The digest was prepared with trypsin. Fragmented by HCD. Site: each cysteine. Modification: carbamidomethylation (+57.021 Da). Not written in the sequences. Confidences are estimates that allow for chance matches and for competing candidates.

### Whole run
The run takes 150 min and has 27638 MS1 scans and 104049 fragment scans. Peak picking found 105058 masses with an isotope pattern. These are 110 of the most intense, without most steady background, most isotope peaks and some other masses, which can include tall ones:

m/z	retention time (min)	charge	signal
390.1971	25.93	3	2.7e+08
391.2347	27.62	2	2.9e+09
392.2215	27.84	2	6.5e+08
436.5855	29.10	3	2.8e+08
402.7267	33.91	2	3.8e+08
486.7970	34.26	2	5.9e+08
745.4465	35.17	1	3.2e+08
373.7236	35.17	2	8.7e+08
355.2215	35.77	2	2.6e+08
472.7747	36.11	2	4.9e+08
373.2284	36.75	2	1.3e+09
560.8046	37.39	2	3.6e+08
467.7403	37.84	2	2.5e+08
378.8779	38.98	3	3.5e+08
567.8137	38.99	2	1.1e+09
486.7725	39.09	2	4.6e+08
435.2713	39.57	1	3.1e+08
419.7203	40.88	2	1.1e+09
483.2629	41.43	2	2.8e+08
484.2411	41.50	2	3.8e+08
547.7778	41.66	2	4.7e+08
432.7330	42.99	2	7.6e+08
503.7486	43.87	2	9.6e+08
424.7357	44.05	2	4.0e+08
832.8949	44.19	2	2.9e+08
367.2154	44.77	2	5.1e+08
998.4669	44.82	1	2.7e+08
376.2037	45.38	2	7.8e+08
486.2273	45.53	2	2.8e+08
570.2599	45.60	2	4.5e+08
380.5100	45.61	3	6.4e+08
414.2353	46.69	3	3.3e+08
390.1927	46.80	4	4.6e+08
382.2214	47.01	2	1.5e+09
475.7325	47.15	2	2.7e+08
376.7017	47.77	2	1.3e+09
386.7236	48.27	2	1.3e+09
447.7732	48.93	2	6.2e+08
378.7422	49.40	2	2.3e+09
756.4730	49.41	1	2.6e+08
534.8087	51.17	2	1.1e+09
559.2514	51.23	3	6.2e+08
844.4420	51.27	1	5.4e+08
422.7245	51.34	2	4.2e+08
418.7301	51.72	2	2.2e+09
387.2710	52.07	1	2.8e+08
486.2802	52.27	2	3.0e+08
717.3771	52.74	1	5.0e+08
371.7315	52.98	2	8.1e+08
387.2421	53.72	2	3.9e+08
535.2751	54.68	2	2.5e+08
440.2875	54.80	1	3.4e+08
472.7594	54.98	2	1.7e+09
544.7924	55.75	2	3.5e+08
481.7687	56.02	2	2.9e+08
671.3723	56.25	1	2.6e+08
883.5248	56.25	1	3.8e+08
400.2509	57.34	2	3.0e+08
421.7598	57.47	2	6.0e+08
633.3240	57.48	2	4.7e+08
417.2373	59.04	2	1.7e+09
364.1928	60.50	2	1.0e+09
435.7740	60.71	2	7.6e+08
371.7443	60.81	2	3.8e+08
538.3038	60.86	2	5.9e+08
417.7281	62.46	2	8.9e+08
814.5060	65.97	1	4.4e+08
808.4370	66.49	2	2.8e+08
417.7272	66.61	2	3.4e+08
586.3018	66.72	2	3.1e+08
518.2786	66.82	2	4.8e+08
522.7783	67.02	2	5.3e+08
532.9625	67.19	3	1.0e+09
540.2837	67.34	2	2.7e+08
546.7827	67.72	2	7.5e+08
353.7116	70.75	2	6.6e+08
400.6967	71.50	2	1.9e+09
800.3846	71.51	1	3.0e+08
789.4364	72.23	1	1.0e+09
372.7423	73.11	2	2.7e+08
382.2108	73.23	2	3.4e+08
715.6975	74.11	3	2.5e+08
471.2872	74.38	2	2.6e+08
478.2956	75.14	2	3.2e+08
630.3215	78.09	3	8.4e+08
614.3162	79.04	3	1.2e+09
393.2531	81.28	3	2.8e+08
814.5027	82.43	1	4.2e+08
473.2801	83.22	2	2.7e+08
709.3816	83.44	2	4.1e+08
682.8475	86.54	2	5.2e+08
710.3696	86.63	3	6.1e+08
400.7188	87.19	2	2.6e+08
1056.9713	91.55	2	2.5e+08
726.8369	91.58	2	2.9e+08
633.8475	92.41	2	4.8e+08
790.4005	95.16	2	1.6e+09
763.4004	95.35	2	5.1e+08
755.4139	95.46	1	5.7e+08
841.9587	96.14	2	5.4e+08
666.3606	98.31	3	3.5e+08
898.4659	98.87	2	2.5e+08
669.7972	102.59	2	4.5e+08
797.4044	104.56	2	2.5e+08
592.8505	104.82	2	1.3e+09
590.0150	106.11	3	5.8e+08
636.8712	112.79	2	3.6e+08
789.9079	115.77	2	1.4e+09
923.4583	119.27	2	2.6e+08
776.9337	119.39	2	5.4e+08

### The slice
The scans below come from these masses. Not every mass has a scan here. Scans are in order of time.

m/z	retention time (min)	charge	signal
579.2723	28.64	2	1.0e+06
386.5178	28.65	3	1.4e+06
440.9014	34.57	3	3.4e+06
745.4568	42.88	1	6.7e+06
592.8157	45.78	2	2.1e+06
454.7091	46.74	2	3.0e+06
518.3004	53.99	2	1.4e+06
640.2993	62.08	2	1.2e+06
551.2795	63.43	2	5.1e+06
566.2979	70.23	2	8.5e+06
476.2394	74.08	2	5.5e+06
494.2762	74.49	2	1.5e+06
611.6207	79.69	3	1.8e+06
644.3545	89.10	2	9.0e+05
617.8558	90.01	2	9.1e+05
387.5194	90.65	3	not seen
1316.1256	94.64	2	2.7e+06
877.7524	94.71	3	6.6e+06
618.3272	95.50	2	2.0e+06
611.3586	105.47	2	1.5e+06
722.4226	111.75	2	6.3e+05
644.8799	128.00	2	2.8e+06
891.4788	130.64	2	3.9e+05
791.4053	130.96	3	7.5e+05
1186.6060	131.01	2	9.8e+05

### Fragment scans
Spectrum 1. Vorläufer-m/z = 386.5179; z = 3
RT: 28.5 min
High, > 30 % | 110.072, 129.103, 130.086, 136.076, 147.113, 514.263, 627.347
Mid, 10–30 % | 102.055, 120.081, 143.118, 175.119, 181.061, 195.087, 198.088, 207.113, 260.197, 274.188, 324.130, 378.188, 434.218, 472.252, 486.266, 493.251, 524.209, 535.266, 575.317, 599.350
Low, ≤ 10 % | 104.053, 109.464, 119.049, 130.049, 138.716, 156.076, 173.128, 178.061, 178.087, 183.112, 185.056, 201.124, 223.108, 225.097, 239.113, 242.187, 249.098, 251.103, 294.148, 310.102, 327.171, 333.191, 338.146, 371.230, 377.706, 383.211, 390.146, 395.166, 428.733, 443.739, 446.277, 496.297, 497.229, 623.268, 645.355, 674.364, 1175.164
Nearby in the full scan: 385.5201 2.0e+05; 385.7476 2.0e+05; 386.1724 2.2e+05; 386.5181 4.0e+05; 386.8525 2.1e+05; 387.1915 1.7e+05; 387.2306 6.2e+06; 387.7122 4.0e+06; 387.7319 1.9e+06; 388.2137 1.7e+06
Explained peaks: 102.055 = immonium E, 110.072 = immonium H, 175.119 = y1, 195.087 = b2, 198.088 = b4²⁺, 274.188 = y2, 324.130 = b3, 395.166 = b4, 434.218 = y3, 524.209 = b5, 535.266 = y4
Proposed peptide: GHEAEVTCVR
Chance of being right: 0.99

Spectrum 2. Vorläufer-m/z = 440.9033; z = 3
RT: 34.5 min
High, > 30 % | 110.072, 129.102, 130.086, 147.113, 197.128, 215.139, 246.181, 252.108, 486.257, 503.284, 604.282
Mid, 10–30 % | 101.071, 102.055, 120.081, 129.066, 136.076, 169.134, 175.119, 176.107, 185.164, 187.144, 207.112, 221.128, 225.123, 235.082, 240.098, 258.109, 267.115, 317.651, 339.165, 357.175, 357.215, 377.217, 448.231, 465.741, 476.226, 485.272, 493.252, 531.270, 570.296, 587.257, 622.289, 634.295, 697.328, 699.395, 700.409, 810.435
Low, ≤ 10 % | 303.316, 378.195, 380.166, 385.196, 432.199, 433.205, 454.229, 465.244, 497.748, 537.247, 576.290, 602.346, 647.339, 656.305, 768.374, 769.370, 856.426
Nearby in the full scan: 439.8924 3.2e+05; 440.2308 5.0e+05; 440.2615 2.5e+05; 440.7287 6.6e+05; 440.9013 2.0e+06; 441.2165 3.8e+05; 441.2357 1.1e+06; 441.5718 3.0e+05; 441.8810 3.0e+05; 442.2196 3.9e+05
Explained peaks: 101.071 = immonium Q, 102.055 = a1, 110.072 = immonium H, 129.102 = y1-H2O, 130.086 = y1-NH3, 147.113 = y1, 169.134 = PV-CO internal, 197.128 = PV internal, 215.139 = a2, 225.123 = b2-H2O, 240.098 = QE-H2O internal, 246.181 = y2, 252.108 = NH internal, 258.109 = QE internal, 339.165 = b3-H2O, 357.175 = b3, 357.215 = y3-H2O, 380.166 = NHQ internal, 454.229 = PVQE internal, 476.226 = b4-H2O, 485.272 = y4-H2O, 486.257 = y4-NH3, 493.252 = INHQ internal, 503.284 = y4, 531.270 = y9-NH3²⁺, 602.346 = y5, 604.282 = b5-H2O, 622.289 = b5, 699.395 = y6, 810.435 = y7-NH3
Proposed peptide: EINHQPVQEVK
Chance of being right: 0.99

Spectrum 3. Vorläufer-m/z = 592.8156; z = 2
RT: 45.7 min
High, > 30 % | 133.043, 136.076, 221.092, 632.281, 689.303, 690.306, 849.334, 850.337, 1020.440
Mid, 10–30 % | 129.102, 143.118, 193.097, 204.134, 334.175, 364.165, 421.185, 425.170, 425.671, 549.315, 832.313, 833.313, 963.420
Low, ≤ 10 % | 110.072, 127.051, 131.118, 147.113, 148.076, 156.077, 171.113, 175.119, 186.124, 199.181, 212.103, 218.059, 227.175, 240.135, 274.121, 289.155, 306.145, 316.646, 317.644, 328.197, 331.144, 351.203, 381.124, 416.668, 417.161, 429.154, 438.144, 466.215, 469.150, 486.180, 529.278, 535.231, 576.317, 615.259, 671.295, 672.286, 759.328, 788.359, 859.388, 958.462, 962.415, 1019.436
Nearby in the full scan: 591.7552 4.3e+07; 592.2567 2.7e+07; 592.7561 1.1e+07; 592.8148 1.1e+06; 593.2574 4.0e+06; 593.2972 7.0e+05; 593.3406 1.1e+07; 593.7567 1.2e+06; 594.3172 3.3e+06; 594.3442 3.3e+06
Explained peaks: 110.072 = immonium H, 156.077 = y1, 199.181 = a2, 227.175 = b2, 788.359 = y8, 859.388 = y9, 958.462 = y10
Proposed peptide: IIVAGSQTGTTH
Chance of being right: 0.25
Close rivals: none of these (confidence 0.75)

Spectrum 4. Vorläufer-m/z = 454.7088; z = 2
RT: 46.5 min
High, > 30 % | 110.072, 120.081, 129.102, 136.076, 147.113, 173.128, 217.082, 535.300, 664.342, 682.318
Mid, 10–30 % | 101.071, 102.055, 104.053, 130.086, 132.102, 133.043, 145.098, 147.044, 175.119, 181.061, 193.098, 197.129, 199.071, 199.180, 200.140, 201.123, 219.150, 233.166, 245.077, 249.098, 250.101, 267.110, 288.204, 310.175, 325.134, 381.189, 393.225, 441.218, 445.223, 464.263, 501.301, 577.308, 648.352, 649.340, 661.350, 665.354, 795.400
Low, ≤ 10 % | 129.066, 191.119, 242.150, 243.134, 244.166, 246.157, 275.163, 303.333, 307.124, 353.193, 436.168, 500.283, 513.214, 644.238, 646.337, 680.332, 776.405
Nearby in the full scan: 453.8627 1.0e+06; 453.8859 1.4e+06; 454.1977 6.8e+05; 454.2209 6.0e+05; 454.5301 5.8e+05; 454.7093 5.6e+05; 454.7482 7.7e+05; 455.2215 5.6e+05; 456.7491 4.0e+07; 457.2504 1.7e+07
Explained peaks: 102.055 = immonium E, 120.081 = immonium F, 175.119 = y1, 217.082 = a2, 245.077 = b2, 246.157 = y2, 393.225 = y3, 464.263 = y4, 535.300 = y5, 646.337 = y6-H2O, 664.342 = y6
Proposed peptide: DEEAAFAR
Chance of being right: 0.99

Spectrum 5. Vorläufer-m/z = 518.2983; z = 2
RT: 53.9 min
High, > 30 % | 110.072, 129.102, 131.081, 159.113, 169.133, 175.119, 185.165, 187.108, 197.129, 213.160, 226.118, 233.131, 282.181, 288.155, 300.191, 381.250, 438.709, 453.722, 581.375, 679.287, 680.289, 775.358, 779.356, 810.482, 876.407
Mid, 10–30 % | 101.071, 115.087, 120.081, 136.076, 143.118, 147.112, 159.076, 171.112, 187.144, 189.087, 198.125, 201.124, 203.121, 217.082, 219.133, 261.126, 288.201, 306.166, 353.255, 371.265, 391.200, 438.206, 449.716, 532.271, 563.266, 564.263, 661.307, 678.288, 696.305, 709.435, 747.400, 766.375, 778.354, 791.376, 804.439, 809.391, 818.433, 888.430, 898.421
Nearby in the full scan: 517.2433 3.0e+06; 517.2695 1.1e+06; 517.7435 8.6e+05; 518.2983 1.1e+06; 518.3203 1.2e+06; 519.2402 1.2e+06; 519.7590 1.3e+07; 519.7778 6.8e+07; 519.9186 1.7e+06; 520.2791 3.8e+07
Explained peaks: 101.071 = immonium Q, 175.119 = y1, 198.125 = a2, 226.118 = b2, 288.201 = y2, 581.375 = y5, 709.435 = y7, 810.482 = y8
Proposed peptide: PQTGAPVPLR
Chance of being right: 0.98

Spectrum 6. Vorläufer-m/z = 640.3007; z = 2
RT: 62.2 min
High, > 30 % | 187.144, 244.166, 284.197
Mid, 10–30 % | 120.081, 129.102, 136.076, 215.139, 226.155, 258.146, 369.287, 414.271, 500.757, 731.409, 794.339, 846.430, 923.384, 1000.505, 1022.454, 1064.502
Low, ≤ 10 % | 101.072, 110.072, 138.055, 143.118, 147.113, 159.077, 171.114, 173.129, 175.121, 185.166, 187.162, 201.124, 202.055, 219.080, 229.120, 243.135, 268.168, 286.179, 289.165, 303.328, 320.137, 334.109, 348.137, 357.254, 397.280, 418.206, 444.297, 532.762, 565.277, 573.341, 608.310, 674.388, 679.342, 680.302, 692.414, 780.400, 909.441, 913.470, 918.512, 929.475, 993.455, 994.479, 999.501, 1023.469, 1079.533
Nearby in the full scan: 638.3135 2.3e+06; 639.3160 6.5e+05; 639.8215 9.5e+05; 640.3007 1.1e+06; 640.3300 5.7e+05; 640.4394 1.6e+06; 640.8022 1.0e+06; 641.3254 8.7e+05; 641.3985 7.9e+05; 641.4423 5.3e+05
Explained peaks: 120.081 = immonium F, 175.121 = y1, 258.146 = b3, 289.165 = y2, 418.206 = y3, 565.277 = y4, 680.302 = y5, 794.339 = y6, 923.384 = y7, 1022.454 = y8
Proposed peptide: SGIVENDFENR
Chance of being right: 0.99

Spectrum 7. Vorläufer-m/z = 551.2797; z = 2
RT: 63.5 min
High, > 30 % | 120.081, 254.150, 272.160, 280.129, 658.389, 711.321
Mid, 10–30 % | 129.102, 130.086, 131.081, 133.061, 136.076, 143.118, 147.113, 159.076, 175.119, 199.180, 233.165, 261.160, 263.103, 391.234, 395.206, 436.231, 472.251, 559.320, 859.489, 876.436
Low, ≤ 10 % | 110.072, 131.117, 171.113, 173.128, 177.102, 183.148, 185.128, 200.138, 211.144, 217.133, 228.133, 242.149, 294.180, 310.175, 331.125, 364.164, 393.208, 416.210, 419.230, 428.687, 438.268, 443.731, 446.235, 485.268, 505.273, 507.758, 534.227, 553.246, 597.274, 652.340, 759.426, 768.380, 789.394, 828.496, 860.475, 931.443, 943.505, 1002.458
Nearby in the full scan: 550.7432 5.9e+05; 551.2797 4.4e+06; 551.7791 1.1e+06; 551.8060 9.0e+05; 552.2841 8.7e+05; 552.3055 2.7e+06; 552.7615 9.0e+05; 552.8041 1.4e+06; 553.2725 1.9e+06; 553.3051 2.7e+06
Explained peaks: 129.102 = y1-H2O, 130.086 = y1-NH3, 136.076 = immonium Y, 143.118 = a2, 147.113 = y1, 171.113 = b2, 310.175 = y2, 768.380 = y6, 931.443 = y7
Proposed peptide: VAYTEIDYK
Chance of being right: 0.90

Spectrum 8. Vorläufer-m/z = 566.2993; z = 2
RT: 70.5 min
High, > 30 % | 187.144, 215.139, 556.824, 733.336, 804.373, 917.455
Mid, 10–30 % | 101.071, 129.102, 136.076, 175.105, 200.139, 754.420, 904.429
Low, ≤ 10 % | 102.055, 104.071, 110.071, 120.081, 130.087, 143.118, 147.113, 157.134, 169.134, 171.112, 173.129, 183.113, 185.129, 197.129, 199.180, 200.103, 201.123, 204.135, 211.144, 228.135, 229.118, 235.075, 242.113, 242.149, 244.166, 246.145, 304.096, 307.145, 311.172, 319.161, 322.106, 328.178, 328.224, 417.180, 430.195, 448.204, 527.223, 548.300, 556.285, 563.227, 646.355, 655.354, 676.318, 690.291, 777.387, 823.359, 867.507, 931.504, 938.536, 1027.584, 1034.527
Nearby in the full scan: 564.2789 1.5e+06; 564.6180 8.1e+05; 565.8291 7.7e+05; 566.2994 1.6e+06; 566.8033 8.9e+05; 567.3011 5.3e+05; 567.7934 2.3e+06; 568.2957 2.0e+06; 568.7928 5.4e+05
Explained peaks: 102.055 = immonium E, 129.102 = y1-H2O, 130.087 = y1-NH3, 143.118 = GL-CO internal, 147.113 = y1, 157.134 = IA-CO internal, 171.112 = GL internal, 185.129 = IA internal, 187.144 = a2, 197.129 = b2-H2O, 201.123 = LD-CO internal, 204.135 = y2, 215.139 = b2, 229.118 = LD internal, 242.149 = IAG internal, 319.161 = y3, 328.224 = b3, 430.195 = y4-H2O, 448.204 = y4, 563.227 = y5, 676.318 = y6, 733.336 = y7, 804.373 = y8, 917.455 = y9
Proposed peptide: TIIAGLDEDGK
Chance of being right: 0.99

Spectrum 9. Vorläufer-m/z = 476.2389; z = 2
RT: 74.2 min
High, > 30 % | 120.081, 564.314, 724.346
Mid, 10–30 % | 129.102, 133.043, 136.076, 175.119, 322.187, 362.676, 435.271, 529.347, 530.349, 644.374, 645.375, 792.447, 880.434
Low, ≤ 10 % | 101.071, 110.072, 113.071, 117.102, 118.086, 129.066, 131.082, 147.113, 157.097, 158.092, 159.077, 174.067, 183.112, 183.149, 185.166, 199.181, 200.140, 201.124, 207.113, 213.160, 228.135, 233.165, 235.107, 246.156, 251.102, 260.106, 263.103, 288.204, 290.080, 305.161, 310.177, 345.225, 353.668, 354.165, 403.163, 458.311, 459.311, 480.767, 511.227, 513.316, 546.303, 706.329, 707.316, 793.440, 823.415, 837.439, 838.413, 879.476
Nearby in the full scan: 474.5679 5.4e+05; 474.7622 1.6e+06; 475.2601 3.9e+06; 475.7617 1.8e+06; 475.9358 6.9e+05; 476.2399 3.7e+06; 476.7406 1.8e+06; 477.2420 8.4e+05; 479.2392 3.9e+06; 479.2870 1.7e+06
Explained peaks: 101.071 = a2, 120.081 = immonium F, 129.066 = b2, 129.102 = GV-CO internal, 133.043 = immonium C(cam), 157.097 = GV internal, 158.092 = y1-NH3, 175.119 = y1, 200.140 = a3, 228.135 = b3, 260.106 = VC internal, 290.080 = CE internal, 305.161 = y2-NH3, 322.187 = y2, 353.668 = y5-H2O²⁺, 354.165 = y5-NH3²⁺, 362.676 = y5²⁺, 403.163 = CEL internal, 435.271 = y3, 546.303 = y4-H2O, 564.314 = y4, 706.329 = y5-H2O, 707.316 = y5-NH3, 724.346 = y5, 823.415 = y6, 880.434 = y7
Proposed peptide: AGVCELFR
Chance of being right: 0.99

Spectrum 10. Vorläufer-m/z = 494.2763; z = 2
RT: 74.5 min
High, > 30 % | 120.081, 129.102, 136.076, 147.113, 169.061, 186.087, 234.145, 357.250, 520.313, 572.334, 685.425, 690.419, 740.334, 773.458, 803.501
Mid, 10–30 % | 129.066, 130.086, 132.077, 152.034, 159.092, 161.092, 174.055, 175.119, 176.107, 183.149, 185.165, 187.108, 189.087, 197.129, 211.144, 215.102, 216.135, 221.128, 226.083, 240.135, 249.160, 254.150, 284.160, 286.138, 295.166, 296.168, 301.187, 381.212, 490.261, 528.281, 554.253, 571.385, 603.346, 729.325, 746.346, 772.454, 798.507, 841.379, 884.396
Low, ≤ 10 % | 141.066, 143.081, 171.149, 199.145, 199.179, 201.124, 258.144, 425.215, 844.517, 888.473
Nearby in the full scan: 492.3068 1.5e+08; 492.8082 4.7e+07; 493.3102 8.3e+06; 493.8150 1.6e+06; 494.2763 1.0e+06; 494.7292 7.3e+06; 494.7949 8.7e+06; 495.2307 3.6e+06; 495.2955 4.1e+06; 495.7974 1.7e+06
Explained peaks: 175.119 = y1, 187.108 = a2, 215.102 = b2, 258.144 = a3, 286.138 = b3, 490.261 = y4, 603.346 = y5, 773.458 = y7, 888.473 = y8
Proposed peptide: VDAVLSLDR
Chance of being right: 0.85
Close rivals: none of these (confidence 0.15)

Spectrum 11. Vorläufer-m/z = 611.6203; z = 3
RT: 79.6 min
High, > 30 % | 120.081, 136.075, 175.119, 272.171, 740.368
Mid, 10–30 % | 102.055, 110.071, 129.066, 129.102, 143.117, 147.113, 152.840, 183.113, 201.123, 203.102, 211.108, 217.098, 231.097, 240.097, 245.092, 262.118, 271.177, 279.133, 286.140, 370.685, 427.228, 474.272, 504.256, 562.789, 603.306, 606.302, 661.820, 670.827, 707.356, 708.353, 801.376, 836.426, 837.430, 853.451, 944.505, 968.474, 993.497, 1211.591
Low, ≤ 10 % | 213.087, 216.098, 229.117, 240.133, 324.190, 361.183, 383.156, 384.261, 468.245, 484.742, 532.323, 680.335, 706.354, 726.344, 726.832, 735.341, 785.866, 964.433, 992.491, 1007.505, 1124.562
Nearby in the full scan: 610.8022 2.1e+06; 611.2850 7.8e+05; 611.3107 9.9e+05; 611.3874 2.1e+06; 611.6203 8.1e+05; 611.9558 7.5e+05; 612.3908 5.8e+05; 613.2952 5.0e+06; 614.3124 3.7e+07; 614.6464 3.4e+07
Explained peaks: 102.055 = immonium E, 110.071 = immonium H, 120.081 = immonium F, 175.119 = y1, 201.123 = DL-CO internal, 203.102 = TE-CO internal, 213.087 = TE-H2O internal, 216.098 = NT internal, 229.117 = DL internal, 231.097 = TE internal, 245.092 = b2-NH3, 262.118 = b2, 361.183 = y3, 370.685 = y6²⁺, 427.228 = y7²⁺, 474.272 = y4, 484.742 = y8²⁺, 562.789 = y10²⁺, 603.306 = y5, 606.302 = y11²⁺, 661.820 = y12-H2O²⁺, 670.827 = y12²⁺, 726.344 = y13-H2O²⁺, 726.832 = y13-NH3²⁺, 735.341 = y13²⁺, 740.368 = y6, 785.866 = y14²⁺, 836.426 = y7-NH3, 837.430 = y7-NH3 13C, 853.451 = y7, 968.474 = y8, 1124.562 = y10, 1211.591 = y11
Proposed peptide: FNTEESGVDLHELADR picked at isotope +1
Chance of being right: 0.99

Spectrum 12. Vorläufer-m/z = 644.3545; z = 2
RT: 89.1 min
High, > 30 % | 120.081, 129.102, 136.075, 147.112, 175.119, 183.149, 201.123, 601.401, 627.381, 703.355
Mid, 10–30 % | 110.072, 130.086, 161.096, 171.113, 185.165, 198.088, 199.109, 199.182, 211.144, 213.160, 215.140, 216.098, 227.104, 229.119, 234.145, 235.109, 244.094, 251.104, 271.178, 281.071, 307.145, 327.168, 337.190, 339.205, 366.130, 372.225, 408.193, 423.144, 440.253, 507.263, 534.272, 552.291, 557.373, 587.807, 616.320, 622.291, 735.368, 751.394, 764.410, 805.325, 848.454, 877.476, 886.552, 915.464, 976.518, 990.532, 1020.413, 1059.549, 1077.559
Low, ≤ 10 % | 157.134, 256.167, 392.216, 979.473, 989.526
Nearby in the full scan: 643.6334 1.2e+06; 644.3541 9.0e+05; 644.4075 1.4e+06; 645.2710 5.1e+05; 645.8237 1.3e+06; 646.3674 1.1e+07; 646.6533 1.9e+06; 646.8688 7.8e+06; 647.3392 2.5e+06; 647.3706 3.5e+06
Explained peaks: 129.102 = y1-H2O, 130.086 = y1-NH3, 147.112 = y1, 183.149 = a2, 211.144 = b2, 307.145 = y2, 327.168 = PTQ internal, 408.193 = y3, 440.253 = b4, 507.263 = y4, 587.807 = y10²⁺, 622.291 = y5, 735.368 = y6, 764.410 = b7-NH3, 848.454 = y7, 976.518 = y8, 1059.549 = y9-H2O, 1077.559 = y9
Proposed peptide: LPTQLLDVTCK
Chance of being right: 0.99

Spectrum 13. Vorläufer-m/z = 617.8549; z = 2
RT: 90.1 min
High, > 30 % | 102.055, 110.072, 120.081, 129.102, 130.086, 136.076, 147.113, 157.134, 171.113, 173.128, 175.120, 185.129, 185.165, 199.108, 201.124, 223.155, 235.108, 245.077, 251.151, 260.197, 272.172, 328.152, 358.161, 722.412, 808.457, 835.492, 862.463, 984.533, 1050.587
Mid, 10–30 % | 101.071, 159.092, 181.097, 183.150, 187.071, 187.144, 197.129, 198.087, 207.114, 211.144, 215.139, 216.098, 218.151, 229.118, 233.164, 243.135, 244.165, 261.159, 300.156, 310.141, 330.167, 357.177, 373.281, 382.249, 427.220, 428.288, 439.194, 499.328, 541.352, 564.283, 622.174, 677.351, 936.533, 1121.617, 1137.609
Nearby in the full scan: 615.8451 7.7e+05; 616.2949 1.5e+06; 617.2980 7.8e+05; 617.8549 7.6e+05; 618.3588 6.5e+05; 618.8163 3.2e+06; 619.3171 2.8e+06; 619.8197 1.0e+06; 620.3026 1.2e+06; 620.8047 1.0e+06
Explained peaks: 102.055 = immonium E, 129.102 = y1-H2O, 130.086 = y1-NH3, 136.076 = immonium Y, 147.113 = y1, 157.134 = a2, 185.129 = b2, 260.197 = y2, 300.156 = LGE internal, 722.412 = y6, 835.492 = y7, 936.533 = y8, 1050.587 = y9, 1121.617 = y10
Proposed peptide: IANTLGELYLK
Chance of being right: 0.98

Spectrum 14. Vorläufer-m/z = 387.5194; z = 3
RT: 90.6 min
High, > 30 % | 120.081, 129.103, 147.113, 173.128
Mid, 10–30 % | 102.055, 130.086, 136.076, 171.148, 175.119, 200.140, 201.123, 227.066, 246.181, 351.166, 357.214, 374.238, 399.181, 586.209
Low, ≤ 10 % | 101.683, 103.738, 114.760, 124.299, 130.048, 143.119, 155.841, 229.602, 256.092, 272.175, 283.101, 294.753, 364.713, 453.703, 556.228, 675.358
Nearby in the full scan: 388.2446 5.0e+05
Explained peaks: none made
Proposed peptide: none found

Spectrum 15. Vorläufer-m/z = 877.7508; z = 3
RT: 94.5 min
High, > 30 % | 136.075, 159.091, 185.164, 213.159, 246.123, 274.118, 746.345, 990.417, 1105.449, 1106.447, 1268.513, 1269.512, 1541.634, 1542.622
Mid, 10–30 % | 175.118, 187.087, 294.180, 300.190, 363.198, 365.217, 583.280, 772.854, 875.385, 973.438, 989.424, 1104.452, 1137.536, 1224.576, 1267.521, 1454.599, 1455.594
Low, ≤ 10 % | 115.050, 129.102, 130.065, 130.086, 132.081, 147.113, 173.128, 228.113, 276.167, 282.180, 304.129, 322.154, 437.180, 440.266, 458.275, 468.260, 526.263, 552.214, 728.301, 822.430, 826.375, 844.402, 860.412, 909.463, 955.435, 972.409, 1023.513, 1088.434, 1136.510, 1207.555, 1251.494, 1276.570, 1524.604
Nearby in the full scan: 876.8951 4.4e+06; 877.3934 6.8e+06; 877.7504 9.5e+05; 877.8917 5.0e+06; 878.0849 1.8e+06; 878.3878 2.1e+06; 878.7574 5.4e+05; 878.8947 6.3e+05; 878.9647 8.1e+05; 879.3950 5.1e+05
Explained peaks: 129.102 = y1-H2O, 130.086 = y1-NH3, 136.075 = immonium Y, 147.113 = y1, 276.167 = y2-H2O, 294.180 = y2, 365.217 = y3, 822.430 = y7, 844.402 = b8, 909.463 = y8, 955.435 = b9-H2O, 973.438 = b9, 1023.513 = y9, 1136.510 = b10, 1137.536 = y10, 1207.555 = b11, 1224.576 = y11, 1276.570 = b12-H2O
Proposed peptide: SPLTEQSTEYASISNNSDQTIAFK
Chance of being right: 0.90

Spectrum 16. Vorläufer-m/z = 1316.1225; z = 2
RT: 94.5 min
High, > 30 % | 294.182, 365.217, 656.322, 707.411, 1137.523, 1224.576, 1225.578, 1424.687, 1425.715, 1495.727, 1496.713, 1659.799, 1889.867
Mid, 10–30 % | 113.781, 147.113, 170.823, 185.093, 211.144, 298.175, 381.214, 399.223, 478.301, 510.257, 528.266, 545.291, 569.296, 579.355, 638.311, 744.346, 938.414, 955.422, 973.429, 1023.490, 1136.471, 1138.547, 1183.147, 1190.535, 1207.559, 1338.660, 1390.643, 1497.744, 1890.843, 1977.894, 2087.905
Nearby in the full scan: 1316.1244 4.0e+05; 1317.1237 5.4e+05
The same neutral mass as scan 15, in a different charge state and at about the same time. Shared peaks include that scan's b9, b11, y1, y2, y3, y9 and y11.
Explained peaks: 147.113 = y1, 185.093 = b2, 211.144 = PL internal, 294.182 = y2, 298.175 = b3, 365.217 = y3, 381.214 = b4-H2O, 399.223 = b4, 478.301 = y4, 510.257 = b5-H2O, 528.266 = b5, 579.355 = y5, 638.311 = b6-H2O, 656.322 = b6, 707.411 = y6, 955.422 = b9-H2O, 973.429 = b9, 1023.490 = y9, 1190.535 = b11-NH3, 1207.559 = b11, 1224.576 = y11, 1225.578 = y11 13C, 1390.643 = b13-NH3, 1424.687 = y13, 1495.727 = y14
Proposed peptide: SPLTEQSTEYASISNNSDQTIAFK
Chance of being right: 0.99

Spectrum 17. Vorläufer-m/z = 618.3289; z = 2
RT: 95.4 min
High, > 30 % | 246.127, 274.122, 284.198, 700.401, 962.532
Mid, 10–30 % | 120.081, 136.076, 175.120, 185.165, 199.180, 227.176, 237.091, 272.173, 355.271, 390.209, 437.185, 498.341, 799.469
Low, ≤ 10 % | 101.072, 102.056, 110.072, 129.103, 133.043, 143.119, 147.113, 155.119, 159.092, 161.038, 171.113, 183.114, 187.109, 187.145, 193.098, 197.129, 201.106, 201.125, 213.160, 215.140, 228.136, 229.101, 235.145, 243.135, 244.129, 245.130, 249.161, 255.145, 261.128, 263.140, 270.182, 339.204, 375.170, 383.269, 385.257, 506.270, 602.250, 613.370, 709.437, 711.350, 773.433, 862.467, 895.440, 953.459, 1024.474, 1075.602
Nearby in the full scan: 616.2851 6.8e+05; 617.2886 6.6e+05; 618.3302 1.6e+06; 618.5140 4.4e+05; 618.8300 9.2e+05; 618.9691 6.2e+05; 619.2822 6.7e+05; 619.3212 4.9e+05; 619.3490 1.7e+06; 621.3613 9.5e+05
Explained peaks: 133.043 = a1, 136.076 = immonium Y, 175.120 = y1, 187.109 = VS internal, 199.180 = IL-CO internal, 227.176 = IL internal, 235.145 = YV-CO internal, 246.127 = a2, 255.145 = y2-NH3, 263.140 = YV internal, 272.173 = y2, 274.122 = b2, 385.257 = y3, 437.185 = b3, 498.341 = y4, 613.370 = y5, 700.401 = y6, 799.469 = y7, 962.532 = y8
Proposed peptide: CIYVSDILPR
Chance of being right: 0.99

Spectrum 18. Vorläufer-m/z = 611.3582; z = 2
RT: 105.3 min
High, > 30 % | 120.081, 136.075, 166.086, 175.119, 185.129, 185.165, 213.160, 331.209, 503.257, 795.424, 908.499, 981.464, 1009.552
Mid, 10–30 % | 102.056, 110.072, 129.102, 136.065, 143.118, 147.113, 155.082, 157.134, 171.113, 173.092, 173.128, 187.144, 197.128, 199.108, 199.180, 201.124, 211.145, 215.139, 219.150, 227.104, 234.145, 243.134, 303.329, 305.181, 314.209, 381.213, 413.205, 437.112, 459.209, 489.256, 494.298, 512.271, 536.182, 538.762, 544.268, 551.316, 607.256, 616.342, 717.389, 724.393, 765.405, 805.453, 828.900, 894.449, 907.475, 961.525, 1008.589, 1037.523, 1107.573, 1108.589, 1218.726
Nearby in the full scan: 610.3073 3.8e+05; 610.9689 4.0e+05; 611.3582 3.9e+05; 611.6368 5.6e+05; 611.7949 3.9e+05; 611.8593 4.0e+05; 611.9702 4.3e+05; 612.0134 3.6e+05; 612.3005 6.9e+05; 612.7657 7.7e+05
Explained peaks: 102.056 = immonium E, 120.081 = immonium F, 129.102 = y1-H2O, 147.113 = y1, 185.165 = a2, 213.160 = b2, 234.145 = y2, 314.209 = b3, 381.213 = y3, 494.298 = y4, 724.393 = y6, 795.424 = y7, 908.499 = y8, 1009.552 = y9
Proposed peptide: IVTLATELFSK
Chance of being right: 0.99

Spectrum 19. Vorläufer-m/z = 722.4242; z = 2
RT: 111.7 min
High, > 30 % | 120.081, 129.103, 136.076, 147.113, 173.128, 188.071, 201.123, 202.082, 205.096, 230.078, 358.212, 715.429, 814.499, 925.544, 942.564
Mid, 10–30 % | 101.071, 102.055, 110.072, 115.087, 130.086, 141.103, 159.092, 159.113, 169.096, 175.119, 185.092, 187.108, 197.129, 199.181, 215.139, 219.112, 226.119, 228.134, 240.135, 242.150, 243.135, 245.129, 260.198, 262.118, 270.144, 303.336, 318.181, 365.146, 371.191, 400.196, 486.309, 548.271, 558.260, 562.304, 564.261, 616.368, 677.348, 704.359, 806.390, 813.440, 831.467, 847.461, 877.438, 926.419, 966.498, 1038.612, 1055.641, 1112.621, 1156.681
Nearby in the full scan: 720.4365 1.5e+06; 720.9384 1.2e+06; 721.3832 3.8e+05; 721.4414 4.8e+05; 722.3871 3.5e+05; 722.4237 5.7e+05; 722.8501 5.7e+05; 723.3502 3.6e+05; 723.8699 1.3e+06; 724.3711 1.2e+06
Explained peaks: 101.071 = immonium Q, 102.055 = immonium E, 129.103 = y1-H2O, 130.086 = y1-NH3, 147.113 = y1, 159.113 = a2, 169.096 = b2-H2O, 187.108 = b2, 260.198 = y2, 270.144 = b3-H2O, 371.191 = b4-H2O, 616.368 = y5, 715.429 = y6, 814.499 = y7, 925.544 = y8-NH3, 942.564 = y8, 1038.612 = y9-NH3, 1055.641 = y9, 1156.681 = y10
Proposed peptide: VSTTLQVVNELLK
Chance of being right: 0.99

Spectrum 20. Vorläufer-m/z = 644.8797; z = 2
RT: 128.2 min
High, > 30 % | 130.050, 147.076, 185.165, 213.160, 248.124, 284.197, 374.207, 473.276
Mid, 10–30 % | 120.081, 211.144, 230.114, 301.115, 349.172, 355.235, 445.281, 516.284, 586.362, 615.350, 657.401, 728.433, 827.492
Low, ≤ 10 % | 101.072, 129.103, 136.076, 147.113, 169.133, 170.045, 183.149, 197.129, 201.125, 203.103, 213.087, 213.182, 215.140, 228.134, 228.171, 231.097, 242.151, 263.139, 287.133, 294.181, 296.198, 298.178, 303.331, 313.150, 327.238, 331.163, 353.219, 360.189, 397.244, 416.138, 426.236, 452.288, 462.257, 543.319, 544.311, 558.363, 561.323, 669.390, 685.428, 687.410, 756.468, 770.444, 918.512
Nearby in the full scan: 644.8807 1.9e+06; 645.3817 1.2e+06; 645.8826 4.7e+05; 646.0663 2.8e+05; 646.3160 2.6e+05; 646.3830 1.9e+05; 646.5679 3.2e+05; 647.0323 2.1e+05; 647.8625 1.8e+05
Explained peaks: 101.072 = immonium Q, 130.050 = y1-NH3, 136.076 = immonium Y, 147.076 = y1, 183.149 = PL-CO internal, 185.165 = a2, 197.129 = LT-H2O internal, 203.103 = TT internal, 211.144 = PL internal, 213.160 = b2, 215.140 = LT internal, 230.114 = y2-H2O, 231.097 = y2-NH3, 242.151 = VAA internal, 248.124 = y2, 263.139 = YV internal, 284.197 = b3, 327.238 = a4, 331.163 = y3-H2O, 349.172 = y3, 353.219 = AAPL internal, 355.235 = b4, 374.207 = PLY internal, 452.288 = b5, 462.257 = y4, 473.276 = PLYV internal, 543.319 = y5-H2O, 561.323 = y5, 586.362 = PLYVL internal, 687.410 = PLYVLT internal, 728.433 = b7
Proposed peptide: LVAAPLYVLTTQ
Chance of being right: 0.98

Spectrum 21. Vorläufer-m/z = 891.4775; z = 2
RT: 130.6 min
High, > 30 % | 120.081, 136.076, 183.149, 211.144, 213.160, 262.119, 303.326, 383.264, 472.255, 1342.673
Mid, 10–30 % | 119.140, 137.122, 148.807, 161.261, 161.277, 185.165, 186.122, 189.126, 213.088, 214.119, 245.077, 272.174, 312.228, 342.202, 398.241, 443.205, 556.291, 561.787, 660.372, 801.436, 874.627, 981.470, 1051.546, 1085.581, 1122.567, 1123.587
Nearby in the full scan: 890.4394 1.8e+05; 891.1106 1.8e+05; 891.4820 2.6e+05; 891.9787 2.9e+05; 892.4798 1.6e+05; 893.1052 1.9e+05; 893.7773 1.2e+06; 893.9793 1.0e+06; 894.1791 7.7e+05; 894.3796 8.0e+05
Explained peaks: 120.081 = immonium F, 185.165 = a2, 189.126 = y2, 213.160 = b2, 312.228 = b3, 383.264 = b4, 398.241 = VAIN internal, 472.255 = PIFN internal, 660.372 = y6, 1051.546 = b10, 1122.567 = b11
Proposed peptide: VIVAINNDPDAPIFNVA
Chance of being right: 0.85
Close rivals: none of these (confidence 0.15)

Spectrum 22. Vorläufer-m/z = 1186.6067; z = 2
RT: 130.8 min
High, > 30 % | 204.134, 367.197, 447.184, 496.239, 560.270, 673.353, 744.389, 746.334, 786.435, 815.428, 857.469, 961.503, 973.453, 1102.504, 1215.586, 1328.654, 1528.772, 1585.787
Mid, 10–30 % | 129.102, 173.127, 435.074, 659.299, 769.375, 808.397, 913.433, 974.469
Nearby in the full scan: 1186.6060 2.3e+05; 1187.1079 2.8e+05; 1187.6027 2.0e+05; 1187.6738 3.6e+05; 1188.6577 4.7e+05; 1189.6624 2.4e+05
Explained peaks: 129.102 = y1-H2O, 173.127 = a2, 204.134 = y2, 367.197 = y3, 496.239 = y4, 659.299 = y5, 746.334 = y6, 769.375 = b10-H2O, 913.433 = b12-H2O, 973.453 = y8, 1102.504 = y9, 1215.586 = y10, 1528.772 = y13
Proposed peptide: SLGGGTGSGLGSLLLENLSYEYGK
Chance of being right: 0.90

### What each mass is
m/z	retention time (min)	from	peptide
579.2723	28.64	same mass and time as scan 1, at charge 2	GHEAEVTCVR
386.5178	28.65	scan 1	GHEAEVTCVR
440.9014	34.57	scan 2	EINHQPVQEVK
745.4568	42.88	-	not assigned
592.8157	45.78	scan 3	IIVAGSQTGTTH (only a guess)
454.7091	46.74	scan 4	DEEAAFAR
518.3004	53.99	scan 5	PQTGAPVPLR
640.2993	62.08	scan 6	SGIVENDFENR
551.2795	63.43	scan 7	VAYTEIDYK
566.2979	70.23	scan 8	TIIAGLDEDGK
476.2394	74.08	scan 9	AGVCELFR
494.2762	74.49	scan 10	VDAVLSLDR
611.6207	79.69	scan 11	FNTEESGVDLHELADR picked at isotope +1
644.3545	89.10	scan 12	LPTQLLDVTCK
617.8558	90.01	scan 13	IANTLGELYLK
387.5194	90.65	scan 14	not assigned
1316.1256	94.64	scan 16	SPLTEQSTEYASISNNSDQTIAFK
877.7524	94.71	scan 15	SPLTEQSTEYASISNNSDQTIAFK
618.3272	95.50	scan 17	CIYVSDILPR
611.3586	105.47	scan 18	IVTLATELFSK
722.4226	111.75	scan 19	VSTTLQVVNELLK
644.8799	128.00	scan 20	LVAAPLYVLTTQ
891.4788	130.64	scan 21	VIVAINNDPDAPIFNVA
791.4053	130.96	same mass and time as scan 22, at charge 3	SLGGGTGSGLGSLLLENLSYEYGK
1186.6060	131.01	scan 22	SLGGGTGSGLGSLLLENLSYEYGK